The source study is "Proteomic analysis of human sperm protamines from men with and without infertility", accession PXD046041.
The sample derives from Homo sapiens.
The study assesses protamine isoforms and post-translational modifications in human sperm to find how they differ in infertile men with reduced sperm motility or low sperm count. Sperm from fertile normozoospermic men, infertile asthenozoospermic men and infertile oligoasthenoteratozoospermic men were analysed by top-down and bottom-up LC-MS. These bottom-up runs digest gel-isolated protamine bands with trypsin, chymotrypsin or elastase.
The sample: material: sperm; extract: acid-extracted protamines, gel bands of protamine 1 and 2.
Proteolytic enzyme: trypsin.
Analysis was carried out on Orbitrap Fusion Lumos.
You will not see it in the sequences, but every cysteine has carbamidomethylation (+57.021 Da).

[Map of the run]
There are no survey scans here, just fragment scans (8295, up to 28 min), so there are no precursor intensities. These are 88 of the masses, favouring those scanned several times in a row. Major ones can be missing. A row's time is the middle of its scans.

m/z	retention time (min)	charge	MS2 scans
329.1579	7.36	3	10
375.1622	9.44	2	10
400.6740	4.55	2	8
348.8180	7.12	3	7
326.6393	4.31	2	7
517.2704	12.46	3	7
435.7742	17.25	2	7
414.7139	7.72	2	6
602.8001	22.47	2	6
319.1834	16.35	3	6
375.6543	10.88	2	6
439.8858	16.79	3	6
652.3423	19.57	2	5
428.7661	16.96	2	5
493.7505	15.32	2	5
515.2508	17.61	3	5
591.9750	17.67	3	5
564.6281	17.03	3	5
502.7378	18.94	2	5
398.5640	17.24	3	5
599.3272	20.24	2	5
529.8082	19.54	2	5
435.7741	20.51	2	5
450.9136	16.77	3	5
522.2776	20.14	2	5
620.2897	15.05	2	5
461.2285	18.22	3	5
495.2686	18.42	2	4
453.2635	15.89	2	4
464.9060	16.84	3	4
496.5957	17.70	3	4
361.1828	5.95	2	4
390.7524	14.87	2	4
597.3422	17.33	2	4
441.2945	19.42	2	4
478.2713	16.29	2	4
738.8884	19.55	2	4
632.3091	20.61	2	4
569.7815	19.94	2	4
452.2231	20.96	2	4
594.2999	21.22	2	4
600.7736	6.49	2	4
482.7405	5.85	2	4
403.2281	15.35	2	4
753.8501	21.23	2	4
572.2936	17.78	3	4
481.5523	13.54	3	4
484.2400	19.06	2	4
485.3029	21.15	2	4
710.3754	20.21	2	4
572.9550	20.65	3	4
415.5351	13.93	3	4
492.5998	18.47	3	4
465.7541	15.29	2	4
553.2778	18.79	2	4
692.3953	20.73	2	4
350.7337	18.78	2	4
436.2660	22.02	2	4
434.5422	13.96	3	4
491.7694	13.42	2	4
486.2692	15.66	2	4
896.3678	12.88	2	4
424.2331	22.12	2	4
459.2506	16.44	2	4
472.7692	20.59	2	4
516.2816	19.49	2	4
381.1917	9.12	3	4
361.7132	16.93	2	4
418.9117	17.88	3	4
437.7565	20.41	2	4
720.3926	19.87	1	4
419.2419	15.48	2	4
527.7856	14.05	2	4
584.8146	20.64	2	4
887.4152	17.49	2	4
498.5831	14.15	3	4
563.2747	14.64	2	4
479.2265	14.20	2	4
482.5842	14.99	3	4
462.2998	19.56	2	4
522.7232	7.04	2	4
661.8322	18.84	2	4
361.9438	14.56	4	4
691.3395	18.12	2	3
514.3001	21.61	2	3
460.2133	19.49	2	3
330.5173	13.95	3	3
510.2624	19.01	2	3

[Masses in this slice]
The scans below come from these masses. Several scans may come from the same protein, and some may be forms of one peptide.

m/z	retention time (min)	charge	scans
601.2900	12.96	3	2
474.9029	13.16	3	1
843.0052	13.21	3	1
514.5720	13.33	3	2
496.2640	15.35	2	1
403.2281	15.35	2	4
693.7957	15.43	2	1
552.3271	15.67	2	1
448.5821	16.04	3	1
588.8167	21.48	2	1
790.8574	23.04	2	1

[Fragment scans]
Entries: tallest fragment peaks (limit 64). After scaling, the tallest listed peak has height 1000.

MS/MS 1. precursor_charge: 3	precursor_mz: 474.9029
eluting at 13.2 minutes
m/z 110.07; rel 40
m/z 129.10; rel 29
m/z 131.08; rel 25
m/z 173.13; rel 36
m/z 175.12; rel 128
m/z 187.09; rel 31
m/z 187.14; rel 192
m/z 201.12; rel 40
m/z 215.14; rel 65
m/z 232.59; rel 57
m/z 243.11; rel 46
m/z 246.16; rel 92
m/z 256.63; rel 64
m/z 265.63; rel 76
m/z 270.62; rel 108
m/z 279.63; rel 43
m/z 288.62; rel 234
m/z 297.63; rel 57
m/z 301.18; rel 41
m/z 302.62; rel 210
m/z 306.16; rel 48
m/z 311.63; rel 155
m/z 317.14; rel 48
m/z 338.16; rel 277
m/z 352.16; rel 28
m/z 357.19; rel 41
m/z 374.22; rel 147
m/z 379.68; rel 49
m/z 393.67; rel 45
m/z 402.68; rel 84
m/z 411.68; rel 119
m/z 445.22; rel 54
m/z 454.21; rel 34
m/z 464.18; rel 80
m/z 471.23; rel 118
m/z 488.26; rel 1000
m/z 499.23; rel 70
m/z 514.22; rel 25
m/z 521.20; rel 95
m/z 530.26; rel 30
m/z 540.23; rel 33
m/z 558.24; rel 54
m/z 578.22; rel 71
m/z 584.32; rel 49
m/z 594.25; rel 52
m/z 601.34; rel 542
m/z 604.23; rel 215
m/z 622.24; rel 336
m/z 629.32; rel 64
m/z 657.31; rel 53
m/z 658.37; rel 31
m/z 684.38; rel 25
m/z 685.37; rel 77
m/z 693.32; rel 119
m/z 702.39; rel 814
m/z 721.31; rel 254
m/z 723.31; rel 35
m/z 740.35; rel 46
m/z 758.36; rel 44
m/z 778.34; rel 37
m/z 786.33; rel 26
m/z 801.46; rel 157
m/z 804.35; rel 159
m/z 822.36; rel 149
Fragment matches: 175.12: y1 | 246.16: y2 | 374.22: y3 | 488.26: y4 | 601.34: y5 | 301.18: y5^2 | 702.39: y6 | 801.46: y7 | 317.14: b2 | 464.18: b3 | 232.59: b3^2 | 521.20: b4 | 622.24: b5 | 311.63: b5^2 | 721.31: b6 | 822.36: b7 | 411.68: b7^2 | 357.19: y3-17 | 471.23: y4-17 | 584.32: y5-17 | 684.38: y6-18 | 685.37: y6-17 | 558.24: b5-64 | 604.23: b5-18 | 302.62: b5-18^2 | 657.31: b6-64 | 352.16: b6-18^2 | 758.36: b7-64 | 804.35: b7-18 | 402.68: b7-18^2 | 594.25: a5 | 693.32: a6 | 173.13: internal-TV-28 | 187.14: internal-TL-28 | 201.12: internal-TV | 215.14: internal-TL | 243.11: internal-NQ
Putative peptide: RCM(+15.99)GTVTLNQAR
Confidence: 99%
Protein: Cathelicidin antimicrobial peptide (CAMP, P49913)

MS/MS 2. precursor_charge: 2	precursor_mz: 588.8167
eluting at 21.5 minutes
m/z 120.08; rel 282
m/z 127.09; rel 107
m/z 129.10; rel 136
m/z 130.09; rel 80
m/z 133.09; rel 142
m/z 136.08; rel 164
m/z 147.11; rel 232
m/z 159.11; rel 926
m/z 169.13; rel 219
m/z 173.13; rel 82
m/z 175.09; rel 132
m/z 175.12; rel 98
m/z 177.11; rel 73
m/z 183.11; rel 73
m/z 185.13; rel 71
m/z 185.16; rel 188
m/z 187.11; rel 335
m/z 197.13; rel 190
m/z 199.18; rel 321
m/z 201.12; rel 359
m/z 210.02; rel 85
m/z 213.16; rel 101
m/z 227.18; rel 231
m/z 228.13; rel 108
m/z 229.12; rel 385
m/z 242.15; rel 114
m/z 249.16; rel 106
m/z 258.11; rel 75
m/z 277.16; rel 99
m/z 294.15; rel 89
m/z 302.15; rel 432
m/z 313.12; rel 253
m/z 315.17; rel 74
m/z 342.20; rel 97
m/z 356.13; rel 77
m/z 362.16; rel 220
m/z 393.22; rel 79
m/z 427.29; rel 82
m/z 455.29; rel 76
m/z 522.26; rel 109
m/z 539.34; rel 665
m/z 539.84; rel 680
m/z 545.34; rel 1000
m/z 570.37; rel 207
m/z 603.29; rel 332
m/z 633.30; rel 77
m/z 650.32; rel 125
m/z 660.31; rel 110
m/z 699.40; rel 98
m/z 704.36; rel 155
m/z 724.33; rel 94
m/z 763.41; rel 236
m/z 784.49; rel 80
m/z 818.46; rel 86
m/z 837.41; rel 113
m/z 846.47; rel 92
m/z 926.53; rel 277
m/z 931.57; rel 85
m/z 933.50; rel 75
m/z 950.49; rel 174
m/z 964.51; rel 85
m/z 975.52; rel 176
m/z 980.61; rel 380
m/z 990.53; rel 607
Fragment matches: 147.11: y1 | 294.15: y2 | 393.22: y3 | 522.26: y4 | 650.32: y5 | 763.41: y6 | 933.50: y8 | 990.53: y9 | 187.11: b2 | 129.10: y1-18 | 130.09: y1-17 | 633.30: y5-17 | 699.40: y6-64 | 926.53: y9-64 | 159.11: a2 | 228.13: internal-GGL
Putative peptide: SVGGLLQEVM(+15.99)K
Confidence: 99%
Protein: A-kinase anchor protein 4 (AKAP4, Q5JQC9)

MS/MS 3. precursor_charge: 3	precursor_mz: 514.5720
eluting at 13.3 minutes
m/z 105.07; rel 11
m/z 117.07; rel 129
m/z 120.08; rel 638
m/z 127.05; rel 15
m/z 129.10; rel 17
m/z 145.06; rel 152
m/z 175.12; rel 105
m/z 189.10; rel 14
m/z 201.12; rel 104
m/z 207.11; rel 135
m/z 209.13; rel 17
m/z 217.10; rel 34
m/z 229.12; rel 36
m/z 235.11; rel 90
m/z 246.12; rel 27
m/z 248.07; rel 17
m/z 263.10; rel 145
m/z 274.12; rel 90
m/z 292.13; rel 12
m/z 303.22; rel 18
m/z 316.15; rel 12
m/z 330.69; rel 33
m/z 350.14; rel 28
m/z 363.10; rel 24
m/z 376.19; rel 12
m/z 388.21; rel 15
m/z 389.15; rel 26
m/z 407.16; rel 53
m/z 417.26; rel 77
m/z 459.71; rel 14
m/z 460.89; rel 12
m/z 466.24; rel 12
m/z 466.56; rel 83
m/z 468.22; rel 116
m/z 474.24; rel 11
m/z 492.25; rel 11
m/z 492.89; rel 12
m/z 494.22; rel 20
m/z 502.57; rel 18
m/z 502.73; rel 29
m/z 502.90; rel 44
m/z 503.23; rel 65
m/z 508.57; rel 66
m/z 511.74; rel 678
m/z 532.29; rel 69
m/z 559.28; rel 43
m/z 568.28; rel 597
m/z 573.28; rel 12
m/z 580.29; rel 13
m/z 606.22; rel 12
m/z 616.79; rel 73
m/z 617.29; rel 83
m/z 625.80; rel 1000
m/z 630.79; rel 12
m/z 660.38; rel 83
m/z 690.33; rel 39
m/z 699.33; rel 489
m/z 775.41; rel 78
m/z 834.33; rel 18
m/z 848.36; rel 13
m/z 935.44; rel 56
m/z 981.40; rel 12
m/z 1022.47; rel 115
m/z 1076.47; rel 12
Fragment matches: 175.12: y1 | 303.22: y2 | 417.26: y3 | 209.13: y3^2 | 532.29: y4 | 660.38: y5 | 330.69: y5^2 | 775.41: y6 | 388.21: y6^2 | 935.44: y7 | 468.22: y7^2 | 1022.47: y8 | 511.74: y8^2 | 568.28: y9^2 | 625.80: y10^2 | 699.33: y11^2 | 466.56: y11^3 | 145.06: b2 | 292.13: b3 | 407.16: b4 | 459.71: y7-17^2 | 502.73: y8-18^2 | 503.23: y8-17^2 | 559.28: y9-18^2 | 616.79: y10-18^2 | 617.29: y10-17^2 | 690.33: y11-18^2 | 127.05: b2-18 | 274.12: b3-18 | 389.15: b4-18 | 117.07: a2 | 508.57: precursor-18^3 | 201.12: internal-IS | 207.11: internal-SF-28 | 217.10: internal-SF-18 | 229.12: internal-DI | 235.11: internal-SF | 248.07: internal-SC | 263.10: internal-FD | 316.15: internal-DIS | 350.14: internal-SFD | 363.10: internal-SCD | 376.19: internal-FDI | 120.08: immonium F
Putative peptide: GSFDISCDKDNKR
Confidence: 99%
Protein: Cathelicidin antimicrobial peptide (CAMP, P49913)

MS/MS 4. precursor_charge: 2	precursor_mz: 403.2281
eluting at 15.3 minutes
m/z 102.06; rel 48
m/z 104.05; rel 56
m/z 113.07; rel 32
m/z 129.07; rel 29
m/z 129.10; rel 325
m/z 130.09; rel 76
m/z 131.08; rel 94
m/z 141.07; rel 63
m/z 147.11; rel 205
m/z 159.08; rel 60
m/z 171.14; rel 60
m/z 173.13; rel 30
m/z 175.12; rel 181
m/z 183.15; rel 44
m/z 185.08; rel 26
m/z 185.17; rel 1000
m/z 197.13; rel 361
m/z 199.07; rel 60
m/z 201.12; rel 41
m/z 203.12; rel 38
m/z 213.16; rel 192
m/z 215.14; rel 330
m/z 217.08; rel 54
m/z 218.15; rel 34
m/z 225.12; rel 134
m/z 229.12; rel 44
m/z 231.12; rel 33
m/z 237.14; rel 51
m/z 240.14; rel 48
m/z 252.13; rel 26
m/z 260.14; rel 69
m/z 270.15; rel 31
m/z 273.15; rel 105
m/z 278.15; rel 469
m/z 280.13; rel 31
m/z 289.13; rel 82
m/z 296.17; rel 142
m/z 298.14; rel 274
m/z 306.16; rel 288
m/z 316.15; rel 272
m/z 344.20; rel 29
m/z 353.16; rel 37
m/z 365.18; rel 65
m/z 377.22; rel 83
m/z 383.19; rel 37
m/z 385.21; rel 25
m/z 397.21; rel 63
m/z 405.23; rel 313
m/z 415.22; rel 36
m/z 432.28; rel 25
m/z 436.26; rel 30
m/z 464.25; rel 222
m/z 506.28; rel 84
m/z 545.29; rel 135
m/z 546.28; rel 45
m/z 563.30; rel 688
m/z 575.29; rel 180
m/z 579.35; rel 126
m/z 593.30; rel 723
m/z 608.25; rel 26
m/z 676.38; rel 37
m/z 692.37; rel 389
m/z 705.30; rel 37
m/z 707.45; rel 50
Fragment matches: 147.11: y1 | 278.15: y2 | 377.22: y3 | 464.25: y4 | 593.30: y5 | 692.37: y6 | 213.16: b2 | 129.10: y1-18 | 130.09: y1-17 | 260.14: y2-18 | 575.29: y5-18 | 185.17: a2 | 298.14: internal-VES-18 | 316.15: internal-VES | 415.22: internal-VESV | 102.06: immonium E | 104.05: immonium M
Putative peptide: LVESVMK
Confidence: 99%
Protein: A-kinase anchor protein 4 (AKAP4, Q5JQC9)

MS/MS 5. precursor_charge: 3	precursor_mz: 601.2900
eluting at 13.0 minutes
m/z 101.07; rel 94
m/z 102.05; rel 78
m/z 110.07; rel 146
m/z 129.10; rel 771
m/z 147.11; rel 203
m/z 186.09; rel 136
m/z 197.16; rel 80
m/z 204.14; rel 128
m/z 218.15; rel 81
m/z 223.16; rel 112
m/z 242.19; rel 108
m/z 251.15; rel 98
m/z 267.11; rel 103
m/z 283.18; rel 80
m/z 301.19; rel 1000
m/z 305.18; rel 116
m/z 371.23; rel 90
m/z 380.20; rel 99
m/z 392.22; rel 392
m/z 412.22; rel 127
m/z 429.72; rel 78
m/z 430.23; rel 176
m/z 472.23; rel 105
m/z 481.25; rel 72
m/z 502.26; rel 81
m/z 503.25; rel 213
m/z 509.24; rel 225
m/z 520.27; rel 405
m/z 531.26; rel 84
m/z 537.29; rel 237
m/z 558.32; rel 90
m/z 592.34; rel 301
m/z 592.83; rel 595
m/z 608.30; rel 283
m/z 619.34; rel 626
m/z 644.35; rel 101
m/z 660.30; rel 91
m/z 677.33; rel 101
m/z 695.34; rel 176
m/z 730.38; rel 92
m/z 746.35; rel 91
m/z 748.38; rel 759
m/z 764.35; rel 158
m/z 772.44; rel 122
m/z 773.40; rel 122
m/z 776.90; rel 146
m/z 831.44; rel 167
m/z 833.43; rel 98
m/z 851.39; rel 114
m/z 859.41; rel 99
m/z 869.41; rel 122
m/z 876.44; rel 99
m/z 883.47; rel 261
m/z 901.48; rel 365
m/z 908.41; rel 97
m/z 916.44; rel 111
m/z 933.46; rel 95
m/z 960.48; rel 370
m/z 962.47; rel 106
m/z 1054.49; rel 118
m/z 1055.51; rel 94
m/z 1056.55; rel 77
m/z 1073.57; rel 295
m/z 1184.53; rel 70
Fragment matches: 147.11: y1 | 218.15: y2 | 305.18: y3 | 392.22: y4 | 520.27: y5 | 619.34: y6 | 748.38: y7 | 876.44: y8 | 933.46: y9 | 380.20: b3 | 509.24: b4 | 608.30: b5 | 695.34: b6 | 869.41: b8 | 1054.49: b10 | 129.10: y1-18 | 502.26: y5-18 | 503.25: y5-17 | 730.38: y7-18 | 859.41: y8-17 | 429.72: y8-18^2 | 916.44: y9-17 | 677.33: b6-18 | 764.35: b7-18 | 851.39: b8-18 | 908.41: b9-18 | 481.25: a4 | 186.09: internal-GQ | 267.11: internal-EH | 101.07: immonium Q | 102.05: immonium E | 110.07: immonium H
Putative peptide: IEHEVSSSGQEVQSSAK
Confidence: 99%
Protein: Keratin, type I cytoskeletal 9 (KRT9, P35527) (or a close relative), a common contaminant

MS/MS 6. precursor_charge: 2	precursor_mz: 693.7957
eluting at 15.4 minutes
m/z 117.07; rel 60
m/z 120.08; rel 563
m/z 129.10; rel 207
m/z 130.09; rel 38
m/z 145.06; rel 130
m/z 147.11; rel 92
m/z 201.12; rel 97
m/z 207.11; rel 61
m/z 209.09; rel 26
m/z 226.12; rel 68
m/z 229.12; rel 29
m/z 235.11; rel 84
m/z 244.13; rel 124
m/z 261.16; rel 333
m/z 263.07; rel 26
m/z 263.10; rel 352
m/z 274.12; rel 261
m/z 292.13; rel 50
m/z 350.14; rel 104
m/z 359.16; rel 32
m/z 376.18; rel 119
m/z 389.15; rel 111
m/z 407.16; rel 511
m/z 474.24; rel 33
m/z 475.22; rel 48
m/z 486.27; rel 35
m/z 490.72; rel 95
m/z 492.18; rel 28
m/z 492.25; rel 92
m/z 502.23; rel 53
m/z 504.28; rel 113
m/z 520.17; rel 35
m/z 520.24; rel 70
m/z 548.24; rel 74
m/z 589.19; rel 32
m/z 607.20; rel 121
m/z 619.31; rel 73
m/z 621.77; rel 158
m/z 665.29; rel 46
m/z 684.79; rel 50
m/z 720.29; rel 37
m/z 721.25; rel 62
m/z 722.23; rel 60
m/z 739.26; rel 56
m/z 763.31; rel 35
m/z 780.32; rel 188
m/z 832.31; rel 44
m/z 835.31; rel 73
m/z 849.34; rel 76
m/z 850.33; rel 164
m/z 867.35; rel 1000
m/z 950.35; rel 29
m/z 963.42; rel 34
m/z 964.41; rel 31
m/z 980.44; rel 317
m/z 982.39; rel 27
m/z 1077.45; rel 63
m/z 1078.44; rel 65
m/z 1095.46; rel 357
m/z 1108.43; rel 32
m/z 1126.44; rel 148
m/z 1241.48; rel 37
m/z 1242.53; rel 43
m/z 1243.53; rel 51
Fragment matches: none made
Putative peptide: none found

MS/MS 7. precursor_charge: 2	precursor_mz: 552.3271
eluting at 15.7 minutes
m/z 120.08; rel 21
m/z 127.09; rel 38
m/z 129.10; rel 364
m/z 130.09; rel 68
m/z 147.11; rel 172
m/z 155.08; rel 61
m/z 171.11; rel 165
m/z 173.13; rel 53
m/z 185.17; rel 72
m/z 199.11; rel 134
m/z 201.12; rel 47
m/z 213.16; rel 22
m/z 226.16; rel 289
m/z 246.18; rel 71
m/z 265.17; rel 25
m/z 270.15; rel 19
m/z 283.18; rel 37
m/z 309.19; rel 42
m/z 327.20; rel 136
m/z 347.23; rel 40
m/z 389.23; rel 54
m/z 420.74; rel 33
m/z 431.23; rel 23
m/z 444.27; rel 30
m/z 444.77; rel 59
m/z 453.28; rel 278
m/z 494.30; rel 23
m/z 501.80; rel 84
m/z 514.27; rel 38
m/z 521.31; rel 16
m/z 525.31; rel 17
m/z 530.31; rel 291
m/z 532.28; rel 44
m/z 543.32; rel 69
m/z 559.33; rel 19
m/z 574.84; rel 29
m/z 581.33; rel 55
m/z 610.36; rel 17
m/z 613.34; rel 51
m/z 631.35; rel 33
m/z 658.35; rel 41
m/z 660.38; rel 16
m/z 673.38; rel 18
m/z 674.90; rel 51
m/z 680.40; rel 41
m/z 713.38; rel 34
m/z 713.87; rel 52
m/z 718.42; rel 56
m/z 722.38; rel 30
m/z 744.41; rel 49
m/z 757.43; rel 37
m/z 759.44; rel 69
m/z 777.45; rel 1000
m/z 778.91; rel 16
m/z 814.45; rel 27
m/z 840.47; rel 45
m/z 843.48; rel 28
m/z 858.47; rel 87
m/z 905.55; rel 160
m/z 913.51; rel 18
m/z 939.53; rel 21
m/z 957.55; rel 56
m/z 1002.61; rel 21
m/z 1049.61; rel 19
Fragment matches: 147.11: y1 | 246.18: y2 | 347.23: y3 | 494.30: y4 | 581.33: y5 | 680.40: y6 | 777.45: y7 | 389.23: y7^2 | 905.55: y8 | 453.28: y8^2 | 1002.61: y9 | 501.80: y9^2 | 199.11: b2 | 327.20: b3 | 610.36: b6 | 757.43: b7 | 858.47: b8 | 957.55: b9 | 129.10: y1-18 | 130.09: y1-17 | 759.44: y7-18 | 444.27: y8-18^2 | 444.77: y8-17^2 | 309.19: b3-18 | 840.47: b8-18 | 420.74: b8-18^2 | 939.53: b9-18 | 171.11: a2 | 543.32: precursor-18^2 | 173.13: internal-TV-28 | 201.12: internal-TV | 226.16: internal-PK | 431.23: internal-PVSF | 532.28: internal-PVSFT | 631.35: internal-PVSFTV | 120.08: immonium F
Putative peptide: TPKPVSFTVK
Confidence: 99%
Protein: Cathelicidin antimicrobial peptide (CAMP, P49913)

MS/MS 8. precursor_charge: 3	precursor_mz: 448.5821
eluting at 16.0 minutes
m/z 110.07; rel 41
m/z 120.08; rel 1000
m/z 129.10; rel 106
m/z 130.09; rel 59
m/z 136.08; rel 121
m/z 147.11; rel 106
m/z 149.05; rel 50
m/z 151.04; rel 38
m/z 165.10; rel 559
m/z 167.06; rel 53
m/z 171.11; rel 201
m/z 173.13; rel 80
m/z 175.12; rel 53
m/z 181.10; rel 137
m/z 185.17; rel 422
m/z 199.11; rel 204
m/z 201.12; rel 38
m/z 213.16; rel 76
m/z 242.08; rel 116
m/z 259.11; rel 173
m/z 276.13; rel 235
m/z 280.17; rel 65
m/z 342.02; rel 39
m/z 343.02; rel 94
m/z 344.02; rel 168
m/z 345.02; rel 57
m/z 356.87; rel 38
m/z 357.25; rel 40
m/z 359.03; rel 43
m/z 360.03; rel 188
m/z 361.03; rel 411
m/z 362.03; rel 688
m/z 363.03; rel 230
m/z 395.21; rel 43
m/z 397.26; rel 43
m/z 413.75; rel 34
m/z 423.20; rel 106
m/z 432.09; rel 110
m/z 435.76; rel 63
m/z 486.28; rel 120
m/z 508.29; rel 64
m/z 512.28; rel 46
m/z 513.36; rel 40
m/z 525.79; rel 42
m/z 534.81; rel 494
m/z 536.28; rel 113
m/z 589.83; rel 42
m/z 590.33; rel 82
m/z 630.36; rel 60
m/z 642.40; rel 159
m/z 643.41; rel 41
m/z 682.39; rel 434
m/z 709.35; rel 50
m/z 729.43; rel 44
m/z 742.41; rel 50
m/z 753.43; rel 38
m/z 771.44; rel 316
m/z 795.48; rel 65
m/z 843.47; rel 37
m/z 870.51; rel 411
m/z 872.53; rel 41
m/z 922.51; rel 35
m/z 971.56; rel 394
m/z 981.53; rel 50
Fragment matches: 147.11: y1 | 357.25: y3 | 642.40: y5 | 771.44: y6 | 870.51: y7 | 435.76: y7^2 | 971.56: y8 | 486.28: y8^2 | 534.81: y9^2 | 356.87: y9^3 | 276.13: b2 | 129.10: y1-18 | 130.09: y1-17 | 753.43: y6-18 | 589.83: y10-18^2 | 590.33: y10-17^2 | 259.11: b2-17 | 120.08: immonium F
Putative peptide: FQPTVEERPLK
Confidence: 99%
Protein: Spermatid maturation protein 1 (SPEM1, Q8N4L4)
Probable co-eluting peptide: VIGIDHIK/2 at m/z 447.77, with 213.16: b2 | 397.26: y3 | 512.28: y4 | 682.39: y6 | 795.48: y7

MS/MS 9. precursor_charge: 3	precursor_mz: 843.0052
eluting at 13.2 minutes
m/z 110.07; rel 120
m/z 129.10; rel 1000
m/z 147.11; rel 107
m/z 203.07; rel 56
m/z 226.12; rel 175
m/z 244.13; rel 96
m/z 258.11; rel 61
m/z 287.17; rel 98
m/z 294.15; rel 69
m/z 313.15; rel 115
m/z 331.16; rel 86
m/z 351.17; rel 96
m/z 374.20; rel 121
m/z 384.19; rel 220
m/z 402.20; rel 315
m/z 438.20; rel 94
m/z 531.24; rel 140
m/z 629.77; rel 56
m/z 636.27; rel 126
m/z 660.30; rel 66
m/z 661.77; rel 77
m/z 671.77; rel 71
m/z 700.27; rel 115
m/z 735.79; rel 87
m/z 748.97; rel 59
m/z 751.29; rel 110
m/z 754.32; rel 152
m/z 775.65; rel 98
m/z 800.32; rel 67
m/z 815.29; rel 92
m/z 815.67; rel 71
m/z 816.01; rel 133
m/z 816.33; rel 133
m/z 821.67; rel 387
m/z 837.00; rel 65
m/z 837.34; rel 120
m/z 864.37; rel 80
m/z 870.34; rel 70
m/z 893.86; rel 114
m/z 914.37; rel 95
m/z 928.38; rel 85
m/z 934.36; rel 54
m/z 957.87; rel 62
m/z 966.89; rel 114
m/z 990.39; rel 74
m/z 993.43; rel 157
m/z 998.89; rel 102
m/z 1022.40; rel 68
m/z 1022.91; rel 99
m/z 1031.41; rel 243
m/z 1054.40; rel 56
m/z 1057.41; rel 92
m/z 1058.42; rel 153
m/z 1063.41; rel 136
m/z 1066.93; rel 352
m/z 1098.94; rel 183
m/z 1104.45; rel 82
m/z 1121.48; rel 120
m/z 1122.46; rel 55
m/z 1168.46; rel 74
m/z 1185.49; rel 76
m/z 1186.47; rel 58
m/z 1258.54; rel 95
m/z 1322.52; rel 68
Fragment matches: none made
Putative peptide: none found

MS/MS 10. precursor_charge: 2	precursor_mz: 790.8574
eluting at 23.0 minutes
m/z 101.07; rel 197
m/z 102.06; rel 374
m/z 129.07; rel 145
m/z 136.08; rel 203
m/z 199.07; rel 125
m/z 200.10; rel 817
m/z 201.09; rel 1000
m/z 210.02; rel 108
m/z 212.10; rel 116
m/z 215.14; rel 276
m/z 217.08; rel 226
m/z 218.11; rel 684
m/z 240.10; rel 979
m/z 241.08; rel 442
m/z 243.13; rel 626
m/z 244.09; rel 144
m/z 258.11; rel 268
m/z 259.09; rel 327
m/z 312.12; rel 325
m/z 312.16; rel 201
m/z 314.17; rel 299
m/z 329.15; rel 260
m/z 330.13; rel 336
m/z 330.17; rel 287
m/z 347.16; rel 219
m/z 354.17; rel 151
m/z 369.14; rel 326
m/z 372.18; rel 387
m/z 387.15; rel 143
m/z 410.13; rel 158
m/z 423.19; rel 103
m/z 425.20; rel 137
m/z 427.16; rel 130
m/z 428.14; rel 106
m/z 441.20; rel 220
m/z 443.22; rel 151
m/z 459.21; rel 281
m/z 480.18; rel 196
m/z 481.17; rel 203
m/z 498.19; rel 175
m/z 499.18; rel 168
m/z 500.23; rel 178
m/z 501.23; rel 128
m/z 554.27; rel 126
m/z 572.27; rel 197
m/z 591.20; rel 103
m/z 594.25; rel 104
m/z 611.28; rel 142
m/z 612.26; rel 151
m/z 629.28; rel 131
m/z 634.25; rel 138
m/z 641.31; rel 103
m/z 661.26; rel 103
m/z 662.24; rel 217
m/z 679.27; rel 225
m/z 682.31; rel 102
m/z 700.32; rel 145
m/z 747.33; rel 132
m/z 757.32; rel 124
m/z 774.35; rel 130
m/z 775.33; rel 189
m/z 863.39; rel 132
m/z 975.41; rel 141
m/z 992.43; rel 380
Fragment matches: 218.11: y2 | 347.16: y3 | 480.18: b4 | 679.27: b7 | 863.39: b9 | 992.43: b10 | 200.10: y2-18 | 201.09: y2-17 | 329.15: y3-18 | 330.13: y3-17 | 700.32: y6-18 | 591.20: b6-17 | 661.26: b7-18 | 662.24: b7-17 | 774.35: b8-18 | 775.33: b8-17 | 975.41: b10-17 | 244.09: internal-DGA | 314.17: internal-LAE | 354.17: internal-ELE-18 | 369.14: internal-EEQ-18 | 372.18: internal-ELE | 387.15: internal-EEQ | 443.22: internal-AELE | 500.23: internal-LEEQ | 101.07: immonium Q | 102.06: immonium E | 136.08: immonium Y
Putative peptide: YSNDGAALAELEEQA
Confidence: 90%
Protein: A-kinase anchor protein 4 (AKAP4, Q5JQC9)

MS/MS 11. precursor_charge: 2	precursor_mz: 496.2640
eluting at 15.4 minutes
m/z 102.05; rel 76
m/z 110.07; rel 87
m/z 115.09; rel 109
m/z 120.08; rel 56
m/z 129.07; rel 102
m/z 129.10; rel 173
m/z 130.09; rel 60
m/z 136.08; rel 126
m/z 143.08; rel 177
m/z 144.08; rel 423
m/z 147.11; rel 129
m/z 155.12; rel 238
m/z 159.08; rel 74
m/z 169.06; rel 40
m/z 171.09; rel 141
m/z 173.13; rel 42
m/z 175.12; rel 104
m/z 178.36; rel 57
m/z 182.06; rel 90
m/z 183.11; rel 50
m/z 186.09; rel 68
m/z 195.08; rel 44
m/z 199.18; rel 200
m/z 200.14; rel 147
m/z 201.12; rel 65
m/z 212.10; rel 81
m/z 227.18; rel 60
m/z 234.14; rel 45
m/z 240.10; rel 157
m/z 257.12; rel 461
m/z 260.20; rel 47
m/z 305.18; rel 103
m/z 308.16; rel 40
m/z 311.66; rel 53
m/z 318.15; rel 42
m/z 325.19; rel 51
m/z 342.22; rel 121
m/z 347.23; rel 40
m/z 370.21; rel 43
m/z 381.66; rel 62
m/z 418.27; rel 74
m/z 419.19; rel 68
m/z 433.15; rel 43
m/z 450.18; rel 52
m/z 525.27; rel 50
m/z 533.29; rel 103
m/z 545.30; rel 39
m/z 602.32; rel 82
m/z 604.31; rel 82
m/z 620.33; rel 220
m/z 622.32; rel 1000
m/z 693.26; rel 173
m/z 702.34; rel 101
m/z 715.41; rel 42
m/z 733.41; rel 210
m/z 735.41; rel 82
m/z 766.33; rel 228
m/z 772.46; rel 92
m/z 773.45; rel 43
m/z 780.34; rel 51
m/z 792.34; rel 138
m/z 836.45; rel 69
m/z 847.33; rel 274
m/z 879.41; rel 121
Fragment matches: 147.11: y1 | 305.18: y3 | 525.27: y5 | 622.32: y6 | 311.66: y6^2 | 735.41: y7 | 143.08: b2 | 257.12: b3 | 370.21: b4 | 129.10: y1-18 | 130.09: y1-17 | 604.31: y6-18 | 240.10: b3-17 | 115.09: a2 | 342.22: a4 | 318.15: internal-PGY | 325.19: internal-NIP | 419.19: internal-PGYT | 136.08: immonium Y
Putative peptide: AANIPGYTGK
Confidence: 99%
Protein: Protein SPMIP7 (SPMIP7, A4D263)

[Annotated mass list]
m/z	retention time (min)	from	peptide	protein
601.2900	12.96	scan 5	IEHEVSSSGQEVQSSAK	KRT9 (or a close relative), a contaminant
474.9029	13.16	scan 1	RCM(+15.99)GTVTLNQAR	CAMP
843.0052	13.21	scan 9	not assigned	-
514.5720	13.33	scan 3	GSFDISCDKDNKR	CAMP
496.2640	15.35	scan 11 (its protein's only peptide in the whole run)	AANIPGYTGK	SPMIP7 (rests on one peptide)
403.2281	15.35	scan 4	LVESVMK	AKAP4
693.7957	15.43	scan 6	not assigned	-
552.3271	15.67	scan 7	TPKPVSFTVK	CAMP
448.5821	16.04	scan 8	FQPTVEERPLK	SPEM1
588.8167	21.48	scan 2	SVGGLLQEVM(+15.99)K	AKAP4
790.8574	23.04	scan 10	YSNDGAALAELEEQA	AKAP4

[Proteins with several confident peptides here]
- Scans 1, 3 and 7: 3 peptides of Cathelicidin antimicrobial peptide (CAMP, P49913). These scans cover residues 73-82 and 107-131 of its 170 residues.
- Scans 2, 4 and 10: 3 peptides of A-kinase anchor protein 4 (AKAP4, Q5JQC9). These scans cover residues 700-706, 714-728 and 817-827 of its 854 residues.